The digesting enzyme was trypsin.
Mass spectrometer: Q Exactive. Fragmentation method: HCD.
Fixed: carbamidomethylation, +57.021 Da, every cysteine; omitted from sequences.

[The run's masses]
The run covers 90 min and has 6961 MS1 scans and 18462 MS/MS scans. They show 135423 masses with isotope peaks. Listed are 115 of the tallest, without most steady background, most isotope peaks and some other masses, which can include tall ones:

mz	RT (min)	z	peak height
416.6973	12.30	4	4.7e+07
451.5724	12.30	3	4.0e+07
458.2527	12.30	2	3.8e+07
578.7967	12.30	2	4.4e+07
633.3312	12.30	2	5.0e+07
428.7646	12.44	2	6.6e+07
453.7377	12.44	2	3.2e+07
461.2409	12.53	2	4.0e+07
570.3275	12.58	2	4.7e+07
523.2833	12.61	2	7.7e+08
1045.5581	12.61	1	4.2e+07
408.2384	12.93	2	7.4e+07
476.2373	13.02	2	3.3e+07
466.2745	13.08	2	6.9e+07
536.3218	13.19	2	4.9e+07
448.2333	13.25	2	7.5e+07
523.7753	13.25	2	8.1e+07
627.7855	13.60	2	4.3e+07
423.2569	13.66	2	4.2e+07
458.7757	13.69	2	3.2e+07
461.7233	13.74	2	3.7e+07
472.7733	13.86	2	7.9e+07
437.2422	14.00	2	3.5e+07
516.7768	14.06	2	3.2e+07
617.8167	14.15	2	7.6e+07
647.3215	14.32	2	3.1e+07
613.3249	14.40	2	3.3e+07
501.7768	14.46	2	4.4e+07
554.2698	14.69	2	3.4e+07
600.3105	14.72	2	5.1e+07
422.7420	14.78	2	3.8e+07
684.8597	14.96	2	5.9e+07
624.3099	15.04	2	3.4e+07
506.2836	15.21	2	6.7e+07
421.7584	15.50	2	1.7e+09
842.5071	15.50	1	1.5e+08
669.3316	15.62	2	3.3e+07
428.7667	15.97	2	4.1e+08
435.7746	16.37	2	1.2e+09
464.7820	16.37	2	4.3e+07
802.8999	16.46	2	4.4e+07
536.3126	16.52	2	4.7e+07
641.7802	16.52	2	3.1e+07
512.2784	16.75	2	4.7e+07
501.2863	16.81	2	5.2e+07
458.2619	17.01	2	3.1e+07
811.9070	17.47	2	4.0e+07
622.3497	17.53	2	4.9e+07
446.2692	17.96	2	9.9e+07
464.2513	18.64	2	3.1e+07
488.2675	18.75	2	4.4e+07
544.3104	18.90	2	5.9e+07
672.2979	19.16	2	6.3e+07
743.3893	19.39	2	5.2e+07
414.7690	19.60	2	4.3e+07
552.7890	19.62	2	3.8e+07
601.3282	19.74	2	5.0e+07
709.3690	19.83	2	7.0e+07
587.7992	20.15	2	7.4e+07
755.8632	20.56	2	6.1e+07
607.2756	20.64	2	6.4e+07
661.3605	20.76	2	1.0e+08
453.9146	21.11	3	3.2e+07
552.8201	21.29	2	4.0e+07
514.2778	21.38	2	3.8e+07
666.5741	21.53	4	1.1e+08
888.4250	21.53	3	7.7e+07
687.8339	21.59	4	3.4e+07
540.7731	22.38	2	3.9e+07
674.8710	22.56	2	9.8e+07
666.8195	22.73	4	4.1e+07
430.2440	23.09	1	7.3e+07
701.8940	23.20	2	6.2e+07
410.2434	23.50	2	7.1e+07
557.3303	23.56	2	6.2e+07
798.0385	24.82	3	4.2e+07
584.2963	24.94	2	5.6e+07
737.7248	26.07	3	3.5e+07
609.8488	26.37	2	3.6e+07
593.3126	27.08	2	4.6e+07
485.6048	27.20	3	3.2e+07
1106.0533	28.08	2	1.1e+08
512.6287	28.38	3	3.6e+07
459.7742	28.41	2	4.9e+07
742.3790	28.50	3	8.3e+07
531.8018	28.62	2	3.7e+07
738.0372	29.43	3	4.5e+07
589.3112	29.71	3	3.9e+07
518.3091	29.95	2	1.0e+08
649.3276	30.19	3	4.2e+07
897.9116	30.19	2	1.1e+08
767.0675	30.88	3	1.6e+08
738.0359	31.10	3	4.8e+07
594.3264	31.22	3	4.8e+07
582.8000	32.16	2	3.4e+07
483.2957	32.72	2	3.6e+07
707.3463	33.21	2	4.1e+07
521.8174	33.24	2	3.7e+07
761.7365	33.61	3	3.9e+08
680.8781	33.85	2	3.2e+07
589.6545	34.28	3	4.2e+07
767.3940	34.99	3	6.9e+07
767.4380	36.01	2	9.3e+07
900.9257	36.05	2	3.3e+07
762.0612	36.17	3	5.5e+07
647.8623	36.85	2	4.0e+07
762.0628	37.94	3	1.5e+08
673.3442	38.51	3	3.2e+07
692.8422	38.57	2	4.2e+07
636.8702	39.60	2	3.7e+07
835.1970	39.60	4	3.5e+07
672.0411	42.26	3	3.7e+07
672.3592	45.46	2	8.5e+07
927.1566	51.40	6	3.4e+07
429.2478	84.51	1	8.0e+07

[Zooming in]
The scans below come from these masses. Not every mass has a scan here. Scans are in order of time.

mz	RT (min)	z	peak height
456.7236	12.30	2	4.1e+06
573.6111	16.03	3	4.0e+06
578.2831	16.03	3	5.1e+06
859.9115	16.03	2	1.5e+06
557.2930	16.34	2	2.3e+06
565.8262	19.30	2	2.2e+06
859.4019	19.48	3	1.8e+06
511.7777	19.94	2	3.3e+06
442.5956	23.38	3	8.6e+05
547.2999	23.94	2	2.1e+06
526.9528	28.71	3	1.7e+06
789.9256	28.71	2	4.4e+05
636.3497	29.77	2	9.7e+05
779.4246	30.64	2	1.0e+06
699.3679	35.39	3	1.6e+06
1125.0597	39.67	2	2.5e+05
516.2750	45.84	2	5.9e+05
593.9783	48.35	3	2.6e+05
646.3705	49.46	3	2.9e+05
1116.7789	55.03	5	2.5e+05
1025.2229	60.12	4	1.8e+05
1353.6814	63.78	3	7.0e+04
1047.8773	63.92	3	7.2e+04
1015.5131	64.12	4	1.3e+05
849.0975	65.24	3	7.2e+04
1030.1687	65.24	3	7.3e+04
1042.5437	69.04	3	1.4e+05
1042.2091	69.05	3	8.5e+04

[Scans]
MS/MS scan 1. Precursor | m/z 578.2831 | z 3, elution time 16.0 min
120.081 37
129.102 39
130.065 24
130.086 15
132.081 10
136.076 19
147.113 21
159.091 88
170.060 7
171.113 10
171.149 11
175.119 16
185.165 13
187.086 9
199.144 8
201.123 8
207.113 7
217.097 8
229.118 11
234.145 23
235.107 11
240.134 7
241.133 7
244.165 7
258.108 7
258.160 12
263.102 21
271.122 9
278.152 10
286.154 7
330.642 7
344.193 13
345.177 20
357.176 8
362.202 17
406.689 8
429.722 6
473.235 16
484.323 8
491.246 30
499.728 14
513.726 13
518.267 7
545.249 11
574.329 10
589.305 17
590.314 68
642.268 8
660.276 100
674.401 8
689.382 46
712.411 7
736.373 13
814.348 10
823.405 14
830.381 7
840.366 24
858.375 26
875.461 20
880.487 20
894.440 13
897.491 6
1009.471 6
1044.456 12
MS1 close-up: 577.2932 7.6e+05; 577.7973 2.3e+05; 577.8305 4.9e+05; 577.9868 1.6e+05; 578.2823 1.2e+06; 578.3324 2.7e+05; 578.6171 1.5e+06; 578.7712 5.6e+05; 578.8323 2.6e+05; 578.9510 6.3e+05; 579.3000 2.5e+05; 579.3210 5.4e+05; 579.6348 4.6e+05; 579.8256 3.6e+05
What it could be: unassigned

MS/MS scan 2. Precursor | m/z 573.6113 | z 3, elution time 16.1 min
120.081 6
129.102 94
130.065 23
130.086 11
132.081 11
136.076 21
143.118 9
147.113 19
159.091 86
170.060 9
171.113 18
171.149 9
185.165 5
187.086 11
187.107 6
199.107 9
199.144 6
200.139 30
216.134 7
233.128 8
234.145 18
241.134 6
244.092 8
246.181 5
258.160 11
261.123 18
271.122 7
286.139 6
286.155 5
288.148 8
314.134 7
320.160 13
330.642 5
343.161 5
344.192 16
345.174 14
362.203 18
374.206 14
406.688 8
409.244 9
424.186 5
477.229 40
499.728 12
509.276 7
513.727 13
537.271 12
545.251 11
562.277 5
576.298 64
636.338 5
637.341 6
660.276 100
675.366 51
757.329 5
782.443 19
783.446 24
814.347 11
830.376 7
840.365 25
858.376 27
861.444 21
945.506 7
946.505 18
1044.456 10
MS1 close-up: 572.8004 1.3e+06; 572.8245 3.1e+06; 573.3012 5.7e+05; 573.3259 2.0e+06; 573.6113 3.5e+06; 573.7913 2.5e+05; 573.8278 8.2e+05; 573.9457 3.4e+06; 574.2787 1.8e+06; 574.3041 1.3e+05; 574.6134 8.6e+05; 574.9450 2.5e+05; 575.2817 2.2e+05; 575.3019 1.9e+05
What it could be:
1) MRQEDPTWVVDQSK 99%
Peak annotations: y1 = 147.113, y2 = 234.145, y3 = 362.203, y4 = 477.229, y5 = 576.298, y6 = 675.366, y7 = 861.444, b2 = 288.148, b4 = 545.251, b5 = 660.276, b5(2+) = 330.642, b6 = 757.329, b7 = 858.376, b8 = 1044.456, y1-H2O = 129.102, y1-NH3 = 130.086, y2-H2O = 216.134, y3-H2O = 344.192, y3-NH3 = 345.174, b2-NH3 = 271.122, b7-H2O = 840.365, b8-H2O(2+) = 513.727, a7 = 830.376, internal PT-CO = 171.113, internal VV-CO = 171.149, internal PT = 199.107, internal VV = 199.144, internal DQ = 244.092, internal WV-CO = 258.160, internal WV = 286.155, internal DPT = 314.134, internal VDQ = 343.161, imm(W) = 159.091

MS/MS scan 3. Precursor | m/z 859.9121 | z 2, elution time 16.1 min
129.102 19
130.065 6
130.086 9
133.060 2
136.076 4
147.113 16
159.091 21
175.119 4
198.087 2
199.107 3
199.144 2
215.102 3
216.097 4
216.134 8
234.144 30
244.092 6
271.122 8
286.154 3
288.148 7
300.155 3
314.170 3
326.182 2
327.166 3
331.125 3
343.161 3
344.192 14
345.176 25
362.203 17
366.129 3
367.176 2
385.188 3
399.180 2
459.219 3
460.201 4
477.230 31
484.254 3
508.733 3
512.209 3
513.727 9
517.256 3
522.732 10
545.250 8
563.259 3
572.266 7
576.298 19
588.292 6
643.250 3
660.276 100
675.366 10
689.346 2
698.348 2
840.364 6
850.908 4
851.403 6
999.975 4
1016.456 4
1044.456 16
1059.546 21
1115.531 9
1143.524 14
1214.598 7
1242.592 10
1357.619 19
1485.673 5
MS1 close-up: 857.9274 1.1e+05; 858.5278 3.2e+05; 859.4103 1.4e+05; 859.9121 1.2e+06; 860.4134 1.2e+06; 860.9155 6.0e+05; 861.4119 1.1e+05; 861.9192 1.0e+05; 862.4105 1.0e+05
The same neutral mass as scan 2, in a different charge state and at about the same time. The peaks in common include that scan's b5, b8, y1, y2, y3, y4, y5 and y6.
What it could be:
1) MRQEDPTWVVDQSK 99%
Peak annotations: y1 = 147.113, y2 = 234.144, y3 = 362.203, y4 = 477.230, y5 = 576.298, y6 = 675.366, y9 = 1059.546, b2 = 288.148, b4 = 545.250, b5 = 660.276, b8 = 1044.456, b8(2+) = 522.732, b9 = 1143.524, b9(2+) = 572.266, b10 = 1242.592, b11 = 1357.619, b12 = 1485.673, y1-H2O = 129.102, y1-NH3 = 130.086, y2-H2O = 216.134, y3-H2O = 344.192, y3-NH3 = 345.176, y4-H2O = 459.219, y4-NH3 = 460.201, b2-NH3 = 271.122, b3-NH3 = 399.180, b5-NH3 = 643.250, b7-H2O = 840.364, b8-H2O(2+) = 513.727, b9-H2O(2+) = 563.259, a4 = 517.256, a8 = 1016.456, a9 = 1115.531, a10 = 1214.598, prec-H2O(2+) = 850.908, prec-NH3(2+) = 851.403, internal QS-H2O = 198.087, internal PT = 199.107, internal VV = 199.144, internal VD = 215.102, internal QS = 216.097, internal DQ = 244.092, internal WV = 286.154, internal VVD = 314.170, internal DQS = 331.125, internal VDQ = 343.161, internal PTW-H2O = 367.176, internal PTW = 385.188, internal PTWV = 484.254, internal PTWVVD = 698.348, imm(W) = 159.091

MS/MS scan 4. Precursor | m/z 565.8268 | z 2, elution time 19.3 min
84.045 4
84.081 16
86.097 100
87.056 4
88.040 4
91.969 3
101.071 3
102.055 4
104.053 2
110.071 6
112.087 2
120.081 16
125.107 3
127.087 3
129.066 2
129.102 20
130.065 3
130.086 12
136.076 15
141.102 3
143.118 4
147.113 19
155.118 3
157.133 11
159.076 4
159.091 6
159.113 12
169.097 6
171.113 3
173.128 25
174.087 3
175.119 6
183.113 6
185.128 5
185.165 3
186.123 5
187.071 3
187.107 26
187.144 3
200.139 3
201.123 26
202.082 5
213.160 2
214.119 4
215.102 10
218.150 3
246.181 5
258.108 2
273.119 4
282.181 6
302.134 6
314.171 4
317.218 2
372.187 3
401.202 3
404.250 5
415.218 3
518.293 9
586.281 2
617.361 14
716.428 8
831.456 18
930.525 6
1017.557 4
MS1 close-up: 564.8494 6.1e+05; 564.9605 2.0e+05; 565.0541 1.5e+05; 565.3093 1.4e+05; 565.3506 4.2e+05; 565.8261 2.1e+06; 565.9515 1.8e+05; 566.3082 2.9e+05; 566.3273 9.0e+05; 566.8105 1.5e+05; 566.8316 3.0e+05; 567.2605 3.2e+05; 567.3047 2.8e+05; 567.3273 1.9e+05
What it could be:
1) LSVDVVNSAVK 99%
Peak annotations: y1 = 147.113, y2 = 246.181, y3 = 317.218, y4 = 404.250, y5 = 518.293, y6 = 617.361, y7 = 716.428, y8 = 831.456, y9 = 930.525, y10 = 1017.557, b2 = 201.123, b4 = 415.218, y1-H2O = 129.102, y1-NH3 = 130.086, b2-H2O = 183.113, b3-H2O = 282.181, a2 = 173.128, internal AV-CO = 143.118, internal SA = 159.076, internal SV-CO = 159.113, internal SV-H2O = 169.097, internal AV = 171.113, internal NS-CO = 174.087, internal VN-CO = 186.123, internal SV = 187.107, internal NS = 202.082, internal VN = 214.119, internal VD = 215.102, internal NSA = 273.119, internal SVD = 302.134, internal VDV = 314.171, internal VNSA = 372.187, internal SVDV = 401.202, imm(K-NH3) = 84.081, imm(L/I) = 86.097, imm(N) = 87.056, imm(D) = 88.040

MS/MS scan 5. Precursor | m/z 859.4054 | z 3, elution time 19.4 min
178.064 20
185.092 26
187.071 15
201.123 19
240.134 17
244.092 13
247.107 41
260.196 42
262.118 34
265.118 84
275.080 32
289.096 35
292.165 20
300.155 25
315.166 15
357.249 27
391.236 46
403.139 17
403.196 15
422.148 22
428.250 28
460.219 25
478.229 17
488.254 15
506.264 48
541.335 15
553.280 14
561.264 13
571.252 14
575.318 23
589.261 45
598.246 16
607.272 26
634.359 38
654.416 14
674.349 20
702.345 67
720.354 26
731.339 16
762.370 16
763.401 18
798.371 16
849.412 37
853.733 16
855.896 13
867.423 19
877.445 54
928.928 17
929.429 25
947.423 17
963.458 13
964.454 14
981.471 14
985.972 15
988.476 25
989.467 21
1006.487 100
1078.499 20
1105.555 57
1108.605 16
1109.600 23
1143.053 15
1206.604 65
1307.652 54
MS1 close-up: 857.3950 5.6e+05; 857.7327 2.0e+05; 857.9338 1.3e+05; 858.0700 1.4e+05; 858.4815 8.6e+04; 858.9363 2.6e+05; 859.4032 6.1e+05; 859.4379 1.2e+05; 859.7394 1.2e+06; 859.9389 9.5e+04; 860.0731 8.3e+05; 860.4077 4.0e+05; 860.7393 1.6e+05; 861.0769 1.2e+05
What it could be:
1) EYKGEIFNCQTTVENEKDMLK 99%
Peak annotations: y2 = 260.196, y3 = 391.236, y4 = 506.264, y5 = 634.359, y6 = 763.401, y7 = 877.445, y8 = 1006.487, y9 = 1105.555, y9(2+) = 553.280, y10 = 1206.604, y11 = 1307.652, y13(2+) = 798.371, y15(2+) = 928.928, y18(2+) = 1078.499, b4 = 478.229, b5 = 607.272, b6 = 720.354, b7 = 867.423, b8 = 981.471, b9(2+) = 571.252, y4-H2O = 488.254, y8-H2O = 988.476, y8-NH3 = 989.467, b3-H2O = 403.196, b4-H2O = 460.219, b5-H2O = 589.261, b6-H2O = 702.345, b7-H2O = 849.412, b8-H2O = 963.458, a2 = 265.118, prec-NH3(3+) = 853.733, internal GE = 187.071, internal TV = 201.123, internal EN = 244.092, internal FN = 262.118, internal NC = 275.080, internal CQ = 289.096, internal YK = 292.165, internal GEI = 300.155, internal KGE = 315.166, internal NCQ = 403.139, internal FNC = 422.148, internal KGEI = 428.250, y15(2+) isotope = 929.429, b8-H2O isotope = 964.454

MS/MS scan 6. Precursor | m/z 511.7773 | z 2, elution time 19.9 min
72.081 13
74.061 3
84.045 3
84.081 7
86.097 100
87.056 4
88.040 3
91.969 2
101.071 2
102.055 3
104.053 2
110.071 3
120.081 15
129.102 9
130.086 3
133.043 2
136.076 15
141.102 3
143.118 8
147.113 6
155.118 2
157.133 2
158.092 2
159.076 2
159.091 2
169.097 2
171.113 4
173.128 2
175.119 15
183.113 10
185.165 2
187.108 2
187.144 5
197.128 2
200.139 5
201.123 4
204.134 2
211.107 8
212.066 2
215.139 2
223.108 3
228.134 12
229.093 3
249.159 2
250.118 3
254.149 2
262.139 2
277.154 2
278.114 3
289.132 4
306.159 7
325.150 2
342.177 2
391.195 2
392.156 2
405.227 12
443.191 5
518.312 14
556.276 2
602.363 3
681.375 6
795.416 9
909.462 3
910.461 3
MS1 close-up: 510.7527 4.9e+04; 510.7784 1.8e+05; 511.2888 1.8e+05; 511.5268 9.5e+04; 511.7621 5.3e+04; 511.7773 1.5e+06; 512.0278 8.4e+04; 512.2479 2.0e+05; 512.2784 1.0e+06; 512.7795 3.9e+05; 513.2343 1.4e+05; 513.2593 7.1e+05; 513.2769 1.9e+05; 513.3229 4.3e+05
What it could be:
1) LNNYLVMR 99%
Peak annotations: y1 = 175.119, y2 = 306.159, y3 = 405.227, y4 = 518.312, y5 = 681.375, y6 = 795.416, y7 = 909.462, b2 = 228.134, b3 = 342.177, y1-NH3 = 158.092, y2-NH3 = 289.132, b2-NH3 = 211.107, b3-NH3 = 325.150, a2 = 200.139, internal NN = 229.093, internal YL-CO = 249.159, internal NY-CO = 250.118, internal YL = 277.154, internal NY = 278.114, internal NYL = 391.195, internal NNY = 392.156, imm(V) = 72.081, imm(L/I) = 86.097, imm(N) = 87.056, imm(M) = 104.053, imm(Y) = 136.076, y7 isotope = 910.461

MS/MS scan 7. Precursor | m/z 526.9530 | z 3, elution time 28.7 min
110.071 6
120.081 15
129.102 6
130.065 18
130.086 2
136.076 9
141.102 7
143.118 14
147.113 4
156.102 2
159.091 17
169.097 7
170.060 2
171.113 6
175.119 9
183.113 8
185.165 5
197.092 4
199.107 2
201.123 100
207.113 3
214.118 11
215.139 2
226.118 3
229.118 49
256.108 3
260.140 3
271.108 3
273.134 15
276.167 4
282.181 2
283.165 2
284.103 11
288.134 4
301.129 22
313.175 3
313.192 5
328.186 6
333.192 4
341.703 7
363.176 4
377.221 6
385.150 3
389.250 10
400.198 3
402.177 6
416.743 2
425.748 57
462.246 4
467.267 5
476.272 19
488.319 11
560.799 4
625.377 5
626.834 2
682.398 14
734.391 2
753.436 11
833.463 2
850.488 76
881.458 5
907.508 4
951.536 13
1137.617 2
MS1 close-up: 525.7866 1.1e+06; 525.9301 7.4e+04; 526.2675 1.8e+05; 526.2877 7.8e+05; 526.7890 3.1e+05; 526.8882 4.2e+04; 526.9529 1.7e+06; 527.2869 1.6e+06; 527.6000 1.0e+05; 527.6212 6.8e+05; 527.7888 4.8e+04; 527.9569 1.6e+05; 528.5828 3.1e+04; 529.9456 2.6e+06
What it could be:
1) DLVNWTPAGHVLTR 99%
Peak annotations: y1 = 175.119, y2 = 276.167, y3 = 389.250, y4 = 488.319, y5 = 625.377, y5(2+) = 313.192, y6 = 682.398, y6(2+) = 341.703, y7 = 753.436, y7(2+) = 377.221, y8 = 850.488, y8(2+) = 425.748, y9 = 951.536, y9(2+) = 476.272, y10 = 1137.617, b2 = 229.118, b3 = 328.186, y6-NH3(2+) = 333.192, y8-NH3 = 833.463, y8-H2O(2+) = 416.743, y9-H2O(2+) = 467.267, y10-NH3(2+) = 560.799, a2 = 201.123, internal PA-CO = 141.102, internal PA = 169.097, internal TP-CO = 171.113, internal TP = 199.107, internal VN = 214.118, internal LT = 215.139, internal PAG = 226.118, internal WT-CO = 260.140, internal NW-CO = 273.134, internal WT = 288.134, internal NW = 301.129, internal PAGH = 363.176, internal VNW = 400.198, internal NWT = 402.177, internal PAGHV = 462.246, imm(H) = 110.071, imm(W) = 159.091

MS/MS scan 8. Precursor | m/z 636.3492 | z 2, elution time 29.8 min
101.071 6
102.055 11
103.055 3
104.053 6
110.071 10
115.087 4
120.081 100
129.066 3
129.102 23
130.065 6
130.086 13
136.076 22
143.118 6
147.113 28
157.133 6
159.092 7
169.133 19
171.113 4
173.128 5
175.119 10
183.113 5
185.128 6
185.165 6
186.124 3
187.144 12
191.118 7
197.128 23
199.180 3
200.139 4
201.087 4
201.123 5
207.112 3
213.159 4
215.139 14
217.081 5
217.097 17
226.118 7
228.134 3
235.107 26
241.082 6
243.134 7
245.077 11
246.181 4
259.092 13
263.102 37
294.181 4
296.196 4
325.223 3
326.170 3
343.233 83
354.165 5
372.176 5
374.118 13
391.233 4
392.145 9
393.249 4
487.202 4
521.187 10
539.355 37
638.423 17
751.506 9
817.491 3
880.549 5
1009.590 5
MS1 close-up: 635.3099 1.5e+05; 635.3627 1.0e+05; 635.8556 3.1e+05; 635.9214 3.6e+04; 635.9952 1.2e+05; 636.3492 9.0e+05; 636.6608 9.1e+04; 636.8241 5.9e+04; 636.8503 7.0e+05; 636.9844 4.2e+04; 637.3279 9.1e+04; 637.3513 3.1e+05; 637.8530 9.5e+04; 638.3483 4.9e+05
What it could be: no reliable match

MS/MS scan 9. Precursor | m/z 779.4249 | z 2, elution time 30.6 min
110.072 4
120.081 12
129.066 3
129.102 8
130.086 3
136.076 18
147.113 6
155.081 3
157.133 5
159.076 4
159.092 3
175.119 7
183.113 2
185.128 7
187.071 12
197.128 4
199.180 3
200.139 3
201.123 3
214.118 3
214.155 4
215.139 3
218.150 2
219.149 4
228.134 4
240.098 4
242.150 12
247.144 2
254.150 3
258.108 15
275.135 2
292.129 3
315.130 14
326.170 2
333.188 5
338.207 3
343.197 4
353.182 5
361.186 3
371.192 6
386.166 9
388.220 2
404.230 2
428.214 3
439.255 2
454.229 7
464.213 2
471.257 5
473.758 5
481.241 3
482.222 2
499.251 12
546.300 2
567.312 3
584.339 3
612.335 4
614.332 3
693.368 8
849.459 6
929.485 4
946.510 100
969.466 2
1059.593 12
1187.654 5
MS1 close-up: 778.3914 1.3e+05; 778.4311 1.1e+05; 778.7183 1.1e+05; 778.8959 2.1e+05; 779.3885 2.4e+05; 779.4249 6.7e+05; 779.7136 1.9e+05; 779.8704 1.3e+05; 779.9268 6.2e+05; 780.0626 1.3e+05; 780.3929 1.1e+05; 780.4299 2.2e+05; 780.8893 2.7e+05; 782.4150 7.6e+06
What it could be:
1) VAGE[+14.0157]QLPGVFNVSAR 40%
Peak annotations: y1 = 175.119, y3 = 333.188, y5 = 546.300, y6 = 693.368, y8 = 849.459, y9 = 946.510, y9(2+) = 473.758, y10 = 1059.593, y11 = 1187.654, b3 = 228.134, b4 = 371.192, b5 = 499.251, b6 = 612.335, y9-NH3 = 929.485, b4-H2O = 353.182, b5-H2O = 481.241, b5-NH3 = 482.222, a3 = 200.139, a4 = 343.197, a5 = 471.257, a6 = 584.339, internal AG = 129.066, internal PG = 155.081, internal SA = 159.076, internal NV = 214.118, internal QL-CO = 214.155, internal VF-CO = 219.149, internal QL = 242.150, internal VF = 247.144, internal PGV = 254.150, internal VFN = 361.186, internal PGVFNV = 614.332, imm(F) = 120.081

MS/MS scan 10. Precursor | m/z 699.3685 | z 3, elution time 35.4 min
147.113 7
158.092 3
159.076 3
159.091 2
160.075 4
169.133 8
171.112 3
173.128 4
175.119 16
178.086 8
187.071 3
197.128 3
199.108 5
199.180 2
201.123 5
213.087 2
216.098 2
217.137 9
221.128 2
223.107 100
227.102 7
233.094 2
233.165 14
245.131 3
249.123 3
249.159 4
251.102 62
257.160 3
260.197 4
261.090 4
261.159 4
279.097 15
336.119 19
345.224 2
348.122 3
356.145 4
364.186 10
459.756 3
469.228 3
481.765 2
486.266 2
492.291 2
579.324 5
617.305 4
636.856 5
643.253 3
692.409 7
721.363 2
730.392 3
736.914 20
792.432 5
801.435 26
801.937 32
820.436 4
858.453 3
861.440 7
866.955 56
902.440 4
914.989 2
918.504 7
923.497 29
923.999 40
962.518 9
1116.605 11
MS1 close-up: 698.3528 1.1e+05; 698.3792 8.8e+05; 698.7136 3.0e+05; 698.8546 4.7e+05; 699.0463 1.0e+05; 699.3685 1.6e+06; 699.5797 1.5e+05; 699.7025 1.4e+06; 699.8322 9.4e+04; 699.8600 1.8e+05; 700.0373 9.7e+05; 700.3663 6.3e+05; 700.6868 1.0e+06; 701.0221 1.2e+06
What it could be:
1) SYIMESLRPTPELSFAVR 99%
Peak annotations: y1 = 175.119, y3 = 345.224, y4 = 492.291, y5 = 579.324, y6 = 692.409, y8 = 918.504, y8(2+) = 459.756, y10 = 1116.605, y11(2+) = 636.856, y13(2+) = 736.914, y14(2+) = 801.435, y15(2+) = 866.955, y16(2+) = 923.497, b2 = 251.102, b3 = 364.186, y1-NH3 = 158.092, y2-NH3 = 257.160, y14-H2O(2+) = 792.432, y16-NH3(2+) = 914.989, b2-H2O = 233.094, a2 = 223.107, internal AV = 171.112, internal SL-CO = 173.128, internal PT = 199.108, internal SL = 201.123, internal IM-CO = 217.137, internal PE = 227.102, internal IM = 245.131, internal ME = 261.090, internal MES = 348.122, internal ESLR = 486.266, y14(2+) isotope = 801.937, y16(2+) isotope = 923.999

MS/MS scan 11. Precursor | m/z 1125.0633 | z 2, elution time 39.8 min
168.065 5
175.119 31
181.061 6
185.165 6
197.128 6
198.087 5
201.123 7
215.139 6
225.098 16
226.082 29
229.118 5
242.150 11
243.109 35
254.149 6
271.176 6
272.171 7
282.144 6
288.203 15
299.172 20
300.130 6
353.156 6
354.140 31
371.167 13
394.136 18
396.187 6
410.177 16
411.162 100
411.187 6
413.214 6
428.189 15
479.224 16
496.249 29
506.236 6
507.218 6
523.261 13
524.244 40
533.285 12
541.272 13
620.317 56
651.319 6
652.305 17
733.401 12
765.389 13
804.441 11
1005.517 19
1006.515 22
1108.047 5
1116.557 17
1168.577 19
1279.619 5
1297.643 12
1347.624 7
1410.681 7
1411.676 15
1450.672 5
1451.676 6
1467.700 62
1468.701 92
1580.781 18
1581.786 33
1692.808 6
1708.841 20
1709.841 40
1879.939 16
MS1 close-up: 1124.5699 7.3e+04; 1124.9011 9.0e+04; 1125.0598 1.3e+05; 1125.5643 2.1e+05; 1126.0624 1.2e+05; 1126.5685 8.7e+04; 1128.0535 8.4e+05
What it could be:
1) QNQGIQIGNQYSNALSNMLR 75%
Peak annotations: y1 = 175.119, y2 = 288.203, y4 = 533.285, y5 = 620.317, y6 = 733.401, y7 = 804.441, y9 = 1005.517, y10 = 1168.577, y12 = 1410.681, y13 = 1467.700, y14 = 1580.781, y15 = 1708.841, b2 = 243.109, b3 = 371.167, b4 = 428.189, b5 = 541.272, y2-NH3 = 271.176, y11-NH3 = 1279.619, y13-NH3 = 1450.672, b2-H2O = 225.098, b2-NH3 = 226.082, b3-H2O = 353.156, b3-NH3 = 354.140, b4-H2O = 410.177, b4-NH3 = 411.162, b5-H2O = 523.261, b5-NH3 = 524.244, b6-H2O = 651.319, b6-NH3 = 652.305, b7-NH3 = 765.389, internal LS = 201.123, internal IQ = 242.150, internal QGI = 299.172, internal NQG = 300.130, internal NQGI = 413.214, y9 isotope = 1006.515, y13-NH3 isotope = 1451.676, y13 isotope = 1468.701, y14 isotope = 1581.786, y15 isotope = 1709.841

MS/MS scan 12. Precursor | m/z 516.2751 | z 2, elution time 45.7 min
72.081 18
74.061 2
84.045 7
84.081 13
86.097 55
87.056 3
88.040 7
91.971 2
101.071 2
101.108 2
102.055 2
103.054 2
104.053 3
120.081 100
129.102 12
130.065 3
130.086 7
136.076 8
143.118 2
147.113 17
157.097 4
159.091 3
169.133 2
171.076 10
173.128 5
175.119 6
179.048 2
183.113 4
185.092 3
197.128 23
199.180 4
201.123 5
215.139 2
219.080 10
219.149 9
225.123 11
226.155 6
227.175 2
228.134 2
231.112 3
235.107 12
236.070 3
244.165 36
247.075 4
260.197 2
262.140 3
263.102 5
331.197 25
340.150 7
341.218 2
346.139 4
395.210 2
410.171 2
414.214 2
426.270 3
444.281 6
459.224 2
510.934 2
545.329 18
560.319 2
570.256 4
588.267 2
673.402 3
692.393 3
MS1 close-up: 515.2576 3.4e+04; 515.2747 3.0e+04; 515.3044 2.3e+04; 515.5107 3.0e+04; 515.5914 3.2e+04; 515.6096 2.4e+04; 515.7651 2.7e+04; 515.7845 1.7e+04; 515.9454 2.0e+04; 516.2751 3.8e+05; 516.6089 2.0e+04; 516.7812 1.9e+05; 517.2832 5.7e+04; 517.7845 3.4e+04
What it could be:
1) [-17.0265]-QLDFTLSPK 99%
Peak annotations: y1 = 147.113, y2 = 244.165, y3 = 331.197, y4 = 444.281, y5 = 545.329, y6 = 692.393, b2 = 225.123, b3 = 340.150, b5 = 588.267, y1-H2O = 129.102, y1-NH3 = 130.086, y2-H2O = 226.155, y4-H2O = 426.270, y7-H2O(2+) = 395.210, b5-H2O = 570.256, a1 = 84.045, a2 = 197.128, internal SP-CO = 157.097, internal LS-CO = 173.128, internal LS-H2O = 183.113, internal SP = 185.092, internal LS = 201.123, internal TL = 215.139, internal DF-CO = 235.107, internal DF = 263.102, imm(T) = 74.061, imm(K-NH3) = 84.081, imm(L/I) = 86.097, imm(D) = 88.040, imm(Q) = 101.071, imm(K) = 101.108, imm(F) = 120.081

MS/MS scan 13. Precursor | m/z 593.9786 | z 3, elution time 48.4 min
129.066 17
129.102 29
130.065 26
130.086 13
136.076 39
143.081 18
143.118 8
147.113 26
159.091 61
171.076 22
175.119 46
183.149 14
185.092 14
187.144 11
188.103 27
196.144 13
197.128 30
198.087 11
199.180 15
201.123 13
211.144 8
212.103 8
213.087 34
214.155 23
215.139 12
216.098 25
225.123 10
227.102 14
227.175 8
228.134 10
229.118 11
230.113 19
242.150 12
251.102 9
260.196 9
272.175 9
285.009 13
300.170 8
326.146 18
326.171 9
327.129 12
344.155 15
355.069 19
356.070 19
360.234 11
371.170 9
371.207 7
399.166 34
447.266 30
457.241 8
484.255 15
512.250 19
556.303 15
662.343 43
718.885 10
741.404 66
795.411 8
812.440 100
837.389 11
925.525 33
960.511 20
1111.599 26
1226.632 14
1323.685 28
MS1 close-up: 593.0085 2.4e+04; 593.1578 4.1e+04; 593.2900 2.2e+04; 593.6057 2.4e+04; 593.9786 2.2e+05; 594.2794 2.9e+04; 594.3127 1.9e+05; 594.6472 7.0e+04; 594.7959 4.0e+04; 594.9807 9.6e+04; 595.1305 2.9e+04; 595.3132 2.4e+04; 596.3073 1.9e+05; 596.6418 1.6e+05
What it could be:
1) NTQLPDWLAFFSGKR 99%
Peak annotations: y1 = 175.119, y3 = 360.234, y4 = 447.266, y6 = 741.404, y6(2+) = 371.207, y7 = 812.440, y8 = 925.525, y9 = 1111.599, y9(2+) = 556.303, y10 = 1226.632, y11 = 1323.685, y11(2+) = 662.343, y12(2+) = 718.885, b2 = 216.098, b3 = 344.155, b4 = 457.241, y7-NH3 = 795.411, b2-H2O = 198.087, b3-H2O = 326.146, b3-NH3 = 327.129, b7-H2O = 837.389, a2 = 188.103, internal LP-CO = 183.149, internal PD-CO = 185.092, internal LP = 211.144, internal TQ-H2O = 212.103, internal PD = 213.087, internal QL-CO = 214.155, internal TQ = 230.113, internal QL = 242.150, internal WL-CO = 272.175, internal WL = 300.170, internal LPD = 326.171, internal PDW = 399.166, internal LPDW = 512.250, imm(W) = 159.091

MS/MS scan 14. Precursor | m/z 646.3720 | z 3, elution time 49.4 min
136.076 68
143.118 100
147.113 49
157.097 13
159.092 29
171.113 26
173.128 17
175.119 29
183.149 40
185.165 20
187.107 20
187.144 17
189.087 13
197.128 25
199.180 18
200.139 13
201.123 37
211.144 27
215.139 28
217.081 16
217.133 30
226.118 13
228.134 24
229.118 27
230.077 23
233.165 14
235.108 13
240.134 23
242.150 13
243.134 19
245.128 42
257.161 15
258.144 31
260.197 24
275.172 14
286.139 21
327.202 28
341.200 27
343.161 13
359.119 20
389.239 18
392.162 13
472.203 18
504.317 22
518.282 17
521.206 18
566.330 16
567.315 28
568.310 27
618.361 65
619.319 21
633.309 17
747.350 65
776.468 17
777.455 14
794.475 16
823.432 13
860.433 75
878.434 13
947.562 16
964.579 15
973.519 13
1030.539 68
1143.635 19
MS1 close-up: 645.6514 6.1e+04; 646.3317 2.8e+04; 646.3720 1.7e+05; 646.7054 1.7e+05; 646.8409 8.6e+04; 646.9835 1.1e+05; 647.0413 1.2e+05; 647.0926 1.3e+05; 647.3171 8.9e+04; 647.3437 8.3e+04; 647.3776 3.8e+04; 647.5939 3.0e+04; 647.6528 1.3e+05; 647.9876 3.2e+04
What it could be:
1) QKDVLPILGIINDELEK 99%
Peak annotations: y1 = 147.113, y3 = 389.239, y4 = 518.282, y5 = 633.309, y6 = 747.350, y7 = 860.433, y8 = 973.519, y9 = 1030.539, y10 = 1143.635, b2 = 257.161, b6(2+) = 341.200, b7 = 794.475, b9 = 964.579, y2-H2O = 258.144, b2-NH3 = 240.134, b5-H2O = 566.330, b5-NH3 = 567.315, b7-H2O = 776.468, b7-NH3 = 777.455, b9-NH3 = 947.562, internal IND = 343.161, internal NDE = 359.119, internal INDE = 472.203

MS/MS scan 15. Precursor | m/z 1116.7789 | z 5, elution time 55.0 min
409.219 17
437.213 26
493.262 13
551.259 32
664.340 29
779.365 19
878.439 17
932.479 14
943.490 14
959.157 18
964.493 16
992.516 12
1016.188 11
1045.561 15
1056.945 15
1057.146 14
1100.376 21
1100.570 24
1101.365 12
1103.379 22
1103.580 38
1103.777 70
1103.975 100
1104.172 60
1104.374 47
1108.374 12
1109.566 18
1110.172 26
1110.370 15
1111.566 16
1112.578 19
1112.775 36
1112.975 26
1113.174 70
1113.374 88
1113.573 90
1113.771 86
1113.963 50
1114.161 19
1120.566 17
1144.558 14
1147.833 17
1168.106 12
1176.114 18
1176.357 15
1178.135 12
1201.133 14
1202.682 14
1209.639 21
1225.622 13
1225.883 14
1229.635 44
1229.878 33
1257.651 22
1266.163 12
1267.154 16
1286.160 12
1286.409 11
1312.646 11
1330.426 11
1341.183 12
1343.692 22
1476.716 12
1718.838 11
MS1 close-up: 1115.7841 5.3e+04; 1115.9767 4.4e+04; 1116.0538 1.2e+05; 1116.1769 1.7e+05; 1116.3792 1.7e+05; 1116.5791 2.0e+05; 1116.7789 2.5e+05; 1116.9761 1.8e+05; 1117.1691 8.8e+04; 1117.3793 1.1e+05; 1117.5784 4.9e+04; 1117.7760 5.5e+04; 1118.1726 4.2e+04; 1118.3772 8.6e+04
What it could be: no confident match

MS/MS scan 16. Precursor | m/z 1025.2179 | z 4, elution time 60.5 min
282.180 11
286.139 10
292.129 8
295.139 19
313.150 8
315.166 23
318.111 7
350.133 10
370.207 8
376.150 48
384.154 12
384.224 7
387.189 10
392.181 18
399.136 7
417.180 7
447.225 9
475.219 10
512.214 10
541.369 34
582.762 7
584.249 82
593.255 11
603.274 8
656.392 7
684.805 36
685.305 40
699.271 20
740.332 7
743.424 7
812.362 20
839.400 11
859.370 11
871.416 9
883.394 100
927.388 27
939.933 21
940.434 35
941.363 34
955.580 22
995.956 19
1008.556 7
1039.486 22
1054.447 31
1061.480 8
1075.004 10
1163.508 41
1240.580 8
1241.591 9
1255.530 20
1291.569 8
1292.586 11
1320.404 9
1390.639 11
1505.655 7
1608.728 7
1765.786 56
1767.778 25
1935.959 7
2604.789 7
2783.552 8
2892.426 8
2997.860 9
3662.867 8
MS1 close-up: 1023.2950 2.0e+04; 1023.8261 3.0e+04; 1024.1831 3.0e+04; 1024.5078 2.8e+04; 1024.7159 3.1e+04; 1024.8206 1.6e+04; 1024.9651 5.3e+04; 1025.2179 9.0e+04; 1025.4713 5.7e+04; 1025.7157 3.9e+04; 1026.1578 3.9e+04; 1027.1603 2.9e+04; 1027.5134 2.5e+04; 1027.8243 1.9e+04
What it could be:
1) YGYQNDAEISNLYDAMVAAQIPYDVQHVDIDYMDR at M+2 99%
Peak annotations: y4 = 584.249, y5 = 699.271, y6 = 812.362, y7 = 927.388, y9 = 1163.508, y10 = 1291.569, y11 = 1390.639, y12 = 1505.655, y14 = 1765.786, y14(2+) = 883.394, y15(2+) = 939.933, y17(2+) = 1039.486, y18(2+) = 1075.004, y33(3+) = 1292.586, b3 = 384.154, b4 = 512.214, b8 = 941.363, b9 = 1054.447, b11 = 1255.530, internal YQ = 292.129, internal ISN = 315.166, internal DAM = 318.111, internal YDA = 350.133, internal VAAQ = 370.207, internal PYD = 376.150, internal AAQI = 384.224, internal LYD = 392.181, internal DAMV = 417.180, internal PYDV = 475.219, internal PYDVQ = 603.274, internal PYDVQH = 740.332, y15(2+) isotope = 940.434

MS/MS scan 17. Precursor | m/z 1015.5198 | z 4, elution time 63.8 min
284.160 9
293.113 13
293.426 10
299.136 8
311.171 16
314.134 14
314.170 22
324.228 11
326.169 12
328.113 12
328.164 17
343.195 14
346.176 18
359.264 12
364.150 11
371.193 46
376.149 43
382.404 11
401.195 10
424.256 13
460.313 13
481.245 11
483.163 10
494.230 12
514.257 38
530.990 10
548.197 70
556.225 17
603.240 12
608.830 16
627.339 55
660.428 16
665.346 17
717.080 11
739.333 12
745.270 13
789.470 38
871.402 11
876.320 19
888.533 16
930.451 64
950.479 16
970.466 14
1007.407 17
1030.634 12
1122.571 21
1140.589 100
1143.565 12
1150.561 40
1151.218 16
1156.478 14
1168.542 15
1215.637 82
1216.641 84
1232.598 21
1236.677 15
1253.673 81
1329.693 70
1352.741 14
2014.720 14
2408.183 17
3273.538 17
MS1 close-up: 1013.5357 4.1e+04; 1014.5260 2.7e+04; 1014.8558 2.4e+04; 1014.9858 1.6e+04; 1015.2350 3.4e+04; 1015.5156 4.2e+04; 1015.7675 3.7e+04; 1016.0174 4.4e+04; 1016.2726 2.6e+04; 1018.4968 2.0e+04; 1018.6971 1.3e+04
What it could be:
1) GIGTINASTDPLIVVDGVPYDGDMNTINPDDVESLTVLK at M+1 90%
Peak annotations: y3 = 359.264, y4 = 460.313, y6 = 660.428, y7 = 789.470, y8 = 888.533, y11 = 1215.637, y12 = 1329.693, y12(2+) = 665.346, y21(2+) = 1168.542, b7 = 627.339, b10 = 930.451, b12 = 1140.589, b13 = 1253.673, b14 = 1352.741, b4-H2O = 311.171, b5-H2O = 424.256, b12-H2O = 1122.571, internal TDP = 314.134, internal VVD = 314.170, internal PLI = 324.228, internal DPL = 326.169, internal PDD = 328.113, internal VVDG = 371.193, internal PYD = 376.149, internal PYDGD = 548.197, internal PDDVE = 556.225, y11 isotope = 1216.641

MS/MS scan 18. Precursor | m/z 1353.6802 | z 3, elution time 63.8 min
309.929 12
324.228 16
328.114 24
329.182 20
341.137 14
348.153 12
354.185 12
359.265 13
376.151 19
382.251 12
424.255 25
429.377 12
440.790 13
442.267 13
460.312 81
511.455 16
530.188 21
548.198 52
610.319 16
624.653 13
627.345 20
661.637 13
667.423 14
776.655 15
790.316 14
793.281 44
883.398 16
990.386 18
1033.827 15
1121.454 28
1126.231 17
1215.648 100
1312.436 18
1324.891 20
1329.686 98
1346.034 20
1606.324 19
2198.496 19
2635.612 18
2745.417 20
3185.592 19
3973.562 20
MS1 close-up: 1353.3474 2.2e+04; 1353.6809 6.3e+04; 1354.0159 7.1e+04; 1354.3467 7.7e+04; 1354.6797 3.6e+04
What it could be:
1) GIGTINASTDPLIVVDGVPYDGDMNTINPDDVESLTVLK at M+1 50%
2) GIGTINASTDPLIVVDGVPYDGDMN[+0.9840]TINPDDVESLTVLK 5%
A deamidated peptide is hard to tell from a heavier isotope of the unmodified one.
Peak annotations under the best match: y3 = 359.265, y4 = 460.312, y11 = 1215.648, y12 = 1329.686, b4 = 329.182, b5 = 442.267, b7 = 627.345, b5-H2O = 424.255, b7-NH3 = 610.319, internal PLI = 324.228, internal PDD = 328.114, internal PYD = 376.151, internal PYDGD = 548.198

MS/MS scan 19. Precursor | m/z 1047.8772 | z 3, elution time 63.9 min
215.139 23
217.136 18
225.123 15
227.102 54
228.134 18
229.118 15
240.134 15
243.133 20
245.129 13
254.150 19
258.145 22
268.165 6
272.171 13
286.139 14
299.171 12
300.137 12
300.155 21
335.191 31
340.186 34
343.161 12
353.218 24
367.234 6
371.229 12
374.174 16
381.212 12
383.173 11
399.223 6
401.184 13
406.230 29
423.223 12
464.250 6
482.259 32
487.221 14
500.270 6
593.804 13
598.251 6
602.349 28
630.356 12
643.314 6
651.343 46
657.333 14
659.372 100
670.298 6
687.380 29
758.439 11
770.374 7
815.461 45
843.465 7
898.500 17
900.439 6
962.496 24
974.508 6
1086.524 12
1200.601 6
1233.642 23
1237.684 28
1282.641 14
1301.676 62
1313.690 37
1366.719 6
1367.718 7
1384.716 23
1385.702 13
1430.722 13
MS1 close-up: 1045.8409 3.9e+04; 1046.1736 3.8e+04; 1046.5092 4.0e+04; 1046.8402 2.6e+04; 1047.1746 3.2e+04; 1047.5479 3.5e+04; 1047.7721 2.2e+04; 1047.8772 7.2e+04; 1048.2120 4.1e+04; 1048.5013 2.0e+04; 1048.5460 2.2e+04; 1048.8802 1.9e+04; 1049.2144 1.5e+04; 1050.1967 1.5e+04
What it could be:
1) ELGVTPMATWVAGALGGVEPEIM[+15.9949]GVGPVASTK at M+1 99%
Peak annotations: y3 = 335.191, y4 = 406.230, y6 = 602.349, y7 = 659.372, y8 = 758.439, y9 = 815.461, y10 = 962.496, y13 = 1301.676, y13(2+) = 651.343, y14 = 1430.722, b2 = 243.133, b3 = 300.155, b4 = 399.223, b5 = 500.270, b10 = 1086.524, y10-CH4SO = 898.500, y12-H2O(2+) = 593.804, y13-CH4SO = 1237.684, y14-CH4SO = 1366.719, b2-H2O = 225.123, b4-H2O = 381.212, b5-H2O = 482.259, a2 = 215.139, a4 = 371.229, internal EP = 227.102, internal VAG = 228.134, internal VE = 229.118, internal GVT-H2O = 240.134, internal VGP = 254.150, internal GVT = 258.145, internal PVA = 268.165, internal GVE = 286.139, internal VAGA = 299.171, internal PMA = 300.137, internal PEI = 340.186, internal GGVE = 343.161, internal VGPV = 353.218, internal TPMA = 401.184, internal PEIM[+15.9949] = 487.221, internal PEIM[+15.9949]GV = 643.314, y14-CH4SO isotope = 1367.718

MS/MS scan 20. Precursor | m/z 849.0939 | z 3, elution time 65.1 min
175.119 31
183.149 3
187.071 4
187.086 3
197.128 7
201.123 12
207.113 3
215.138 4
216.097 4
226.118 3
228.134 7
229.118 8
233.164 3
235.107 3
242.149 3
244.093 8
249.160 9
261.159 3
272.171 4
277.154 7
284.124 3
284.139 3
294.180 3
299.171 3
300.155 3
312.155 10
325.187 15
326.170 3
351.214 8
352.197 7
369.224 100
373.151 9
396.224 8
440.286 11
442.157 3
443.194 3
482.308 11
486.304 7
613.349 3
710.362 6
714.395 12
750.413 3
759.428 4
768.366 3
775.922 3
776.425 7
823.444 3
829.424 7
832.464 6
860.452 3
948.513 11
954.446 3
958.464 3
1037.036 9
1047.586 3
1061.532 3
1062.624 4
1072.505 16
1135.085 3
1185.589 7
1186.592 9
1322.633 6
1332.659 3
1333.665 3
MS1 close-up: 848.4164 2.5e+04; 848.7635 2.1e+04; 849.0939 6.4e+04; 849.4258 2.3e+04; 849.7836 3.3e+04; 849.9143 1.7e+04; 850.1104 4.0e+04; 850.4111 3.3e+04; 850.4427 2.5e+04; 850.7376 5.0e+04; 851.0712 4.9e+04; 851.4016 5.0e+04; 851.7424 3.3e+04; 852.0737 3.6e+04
What it could be: not identified

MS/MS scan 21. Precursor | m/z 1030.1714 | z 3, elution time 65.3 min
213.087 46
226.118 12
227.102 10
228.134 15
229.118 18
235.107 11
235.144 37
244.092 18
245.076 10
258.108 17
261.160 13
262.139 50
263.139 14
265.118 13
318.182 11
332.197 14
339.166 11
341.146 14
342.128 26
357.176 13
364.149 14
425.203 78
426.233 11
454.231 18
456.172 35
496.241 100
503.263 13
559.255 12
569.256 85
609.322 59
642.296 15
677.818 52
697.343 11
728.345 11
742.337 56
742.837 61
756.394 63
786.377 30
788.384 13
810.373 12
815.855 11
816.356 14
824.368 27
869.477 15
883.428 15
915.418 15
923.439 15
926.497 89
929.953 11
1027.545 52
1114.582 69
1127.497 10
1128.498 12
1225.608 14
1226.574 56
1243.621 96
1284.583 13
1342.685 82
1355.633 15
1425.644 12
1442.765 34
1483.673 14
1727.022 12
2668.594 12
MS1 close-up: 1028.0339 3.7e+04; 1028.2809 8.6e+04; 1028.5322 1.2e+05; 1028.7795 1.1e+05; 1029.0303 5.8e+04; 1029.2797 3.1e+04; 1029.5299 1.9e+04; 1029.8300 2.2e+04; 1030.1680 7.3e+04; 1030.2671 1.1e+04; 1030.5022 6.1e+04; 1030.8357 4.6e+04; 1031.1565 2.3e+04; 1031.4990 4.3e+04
What it could be:
1) DPENLKWDEVGAEYVVESTGLFLAYDK at M+1 99%
Peak annotations: y2 = 262.139, y3 = 425.203, y4 = 496.241, y5 = 609.322, y6 = 756.394, y7 = 869.477, y8 = 926.497, y9 = 1027.545, y10 = 1114.582, y11 = 1243.621, y12 = 1342.685, b2 = 213.087, b3 = 342.128, b4 = 456.172, b5 = 569.256, b6 = 697.343, b7 = 883.428, b9 = 1127.497, b10 = 1226.574, b11(2+) = 642.296, b12(2+) = 677.818, b13 = 1483.673, b13(2+) = 742.337, y7-H2O(2+) = 426.233, y11-H2O = 1225.608, internal PE = 227.102, internal NL = 228.134, internal EV = 229.118, internal AY = 235.107, internal YV-CO = 235.144, internal EN = 244.092, internal DE = 245.076, internal GAE = 258.108, internal LF = 261.160, internal YV = 263.139, internal GLF = 318.182, internal FLA = 332.197, internal ENL-H2O = 339.166, internal PEN = 341.146, internal ENL = 357.176, internal AEY = 364.149, internal PENL = 454.231, b13(2+) isotope = 742.837, b9 isotope = 1128.498

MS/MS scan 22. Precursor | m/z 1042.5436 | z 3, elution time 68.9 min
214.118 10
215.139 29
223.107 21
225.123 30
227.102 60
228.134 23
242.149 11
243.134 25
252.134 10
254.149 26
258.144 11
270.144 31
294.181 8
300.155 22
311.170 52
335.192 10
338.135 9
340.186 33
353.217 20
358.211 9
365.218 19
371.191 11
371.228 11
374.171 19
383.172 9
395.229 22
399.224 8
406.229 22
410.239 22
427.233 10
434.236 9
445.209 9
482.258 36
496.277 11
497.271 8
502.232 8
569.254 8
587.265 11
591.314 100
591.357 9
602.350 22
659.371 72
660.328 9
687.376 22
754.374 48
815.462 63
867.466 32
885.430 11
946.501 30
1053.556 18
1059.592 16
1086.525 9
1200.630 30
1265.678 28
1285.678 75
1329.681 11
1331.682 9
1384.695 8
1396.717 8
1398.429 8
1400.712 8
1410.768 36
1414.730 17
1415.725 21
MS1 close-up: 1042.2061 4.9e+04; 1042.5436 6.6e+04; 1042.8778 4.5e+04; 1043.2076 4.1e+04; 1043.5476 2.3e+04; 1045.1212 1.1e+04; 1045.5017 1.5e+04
What it could be:
1) ELGVTPMATWVAGALGGVEPEIMGVGPVASTK at M+1 90%
Peak annotations: y3 = 335.192, y4 = 406.229, y6 = 602.350, y7 = 659.371, y9 = 815.462, y10 = 946.501, y11 = 1059.592, y13 = 1285.678, y14 = 1414.730, b2 = 243.134, b3 = 300.155, b4 = 399.224, b10 = 1086.525, b14 = 1384.695, y14-H2O = 1396.717, b2-H2O = 225.123, b5-H2O = 482.258, a2 = 215.139, a4 = 371.228, internal GGV = 214.118, internal VAG = 228.134, internal GAL = 242.149, internal VGP = 254.149, internal GVT = 258.144, internal GVGP = 311.170, internal PEI = 340.186, internal VGPV = 353.217, internal EIM = 374.171, internal PMATW = 587.265, y14 isotope = 1415.725

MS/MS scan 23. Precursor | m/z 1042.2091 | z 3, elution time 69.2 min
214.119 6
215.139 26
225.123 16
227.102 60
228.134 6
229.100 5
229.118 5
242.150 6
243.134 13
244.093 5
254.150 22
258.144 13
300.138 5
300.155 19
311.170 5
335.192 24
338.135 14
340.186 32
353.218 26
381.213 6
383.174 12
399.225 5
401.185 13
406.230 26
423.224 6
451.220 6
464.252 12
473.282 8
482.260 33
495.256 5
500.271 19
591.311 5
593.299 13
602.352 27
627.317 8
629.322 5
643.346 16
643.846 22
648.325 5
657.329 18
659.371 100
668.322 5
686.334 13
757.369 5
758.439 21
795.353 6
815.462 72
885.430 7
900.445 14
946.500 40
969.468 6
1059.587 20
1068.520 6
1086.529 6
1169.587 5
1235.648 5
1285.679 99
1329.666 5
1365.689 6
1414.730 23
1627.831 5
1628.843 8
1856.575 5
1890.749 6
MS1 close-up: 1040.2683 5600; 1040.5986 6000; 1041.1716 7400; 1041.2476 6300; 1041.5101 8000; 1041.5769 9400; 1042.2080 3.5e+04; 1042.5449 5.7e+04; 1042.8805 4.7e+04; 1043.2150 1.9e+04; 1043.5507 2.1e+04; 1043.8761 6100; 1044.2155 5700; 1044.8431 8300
What it could be:
1) ELGVTPMATWVAGALGGVEPEIMGVGPVASTK 99%
Peak annotations: y3 = 335.192, y4 = 406.230, y6 = 602.352, y7 = 659.371, y8 = 758.439, y9 = 815.462, y10 = 946.500, y11 = 1059.587, y13 = 1285.679, y13(2+) = 643.346, y14 = 1414.730, y17 = 1627.831, b2 = 243.134, b3 = 300.155, b4 = 399.225, b5 = 500.271, b9 = 900.445, b10 = 1086.529, b2-H2O = 225.123, b4-H2O = 381.213, b5-H2O = 482.260, b10-H2O = 1068.520, a2 = 215.139, internal GGV = 214.119, internal EP = 227.102, internal VAG = 228.134, internal PM = 229.100, internal VE = 229.118, internal GAL = 242.150, internal VGP = 254.150, internal GVT = 258.144, internal PMA = 300.138, internal GVGP = 311.170, internal PEI = 340.186, internal VGPV = 353.218, internal TPMA = 401.185, internal PEIMGV = 627.317, internal PMATWV = 686.334, y13(2+) isotope = 643.846, y17 isotope = 1628.843

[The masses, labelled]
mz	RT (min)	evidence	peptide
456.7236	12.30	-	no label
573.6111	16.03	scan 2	MRQEDPTWVVDQSK
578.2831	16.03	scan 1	no label
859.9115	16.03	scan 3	MRQEDPTWVVDQSK
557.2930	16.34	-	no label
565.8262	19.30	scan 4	LSVDVVNSAVK
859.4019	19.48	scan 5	EYKGEIFNCQTTVENEKDMLK
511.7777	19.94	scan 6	LNNYLVMR
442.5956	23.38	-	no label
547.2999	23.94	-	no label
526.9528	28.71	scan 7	DLVNWTPAGHVLTR
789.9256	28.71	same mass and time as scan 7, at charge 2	DLVNWTPAGHVLTR
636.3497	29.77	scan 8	no label
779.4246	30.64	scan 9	VAGE[+14.0157]QLPGVFNVSAR (only a guess)
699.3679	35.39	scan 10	SYIMESLRPTPELSFAVR
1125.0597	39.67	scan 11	QNQGIQIGNQYSNALSNMLR (uncertain)
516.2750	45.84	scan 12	[-17.0265]-QLDFTLSPK
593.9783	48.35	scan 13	NTQLPDWLAFFSGKR
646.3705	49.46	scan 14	QKDVLPILGIINDELEK
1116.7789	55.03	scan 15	no label
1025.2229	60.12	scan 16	YGYQNDAEISNLYDAMVAAQIPYDVQHVDIDYMDR at M+2
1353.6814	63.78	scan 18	GIGTINASTDPLIVVDGVPYDGDMNTINPDDVESLTVLK at M+1 (uncertain)
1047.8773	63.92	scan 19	ELGVTPMATWVAGALGGVEPEIM[+15.9949]GVGPVASTK at M+1
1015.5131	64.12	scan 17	GIGTINASTDPLIVVDGVPYDGDMNTINPDDVESLTVLK at M+1
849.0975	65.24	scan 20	no label
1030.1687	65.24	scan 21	DPENLKWDEVGAEYVVESTGLFLAYDK at M+1
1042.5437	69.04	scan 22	ELGVTPMATWVAGALGGVEPEIMGVGPVASTK at M+1
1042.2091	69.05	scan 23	ELGVTPMATWVAGALGGVEPEIMGVGPVASTK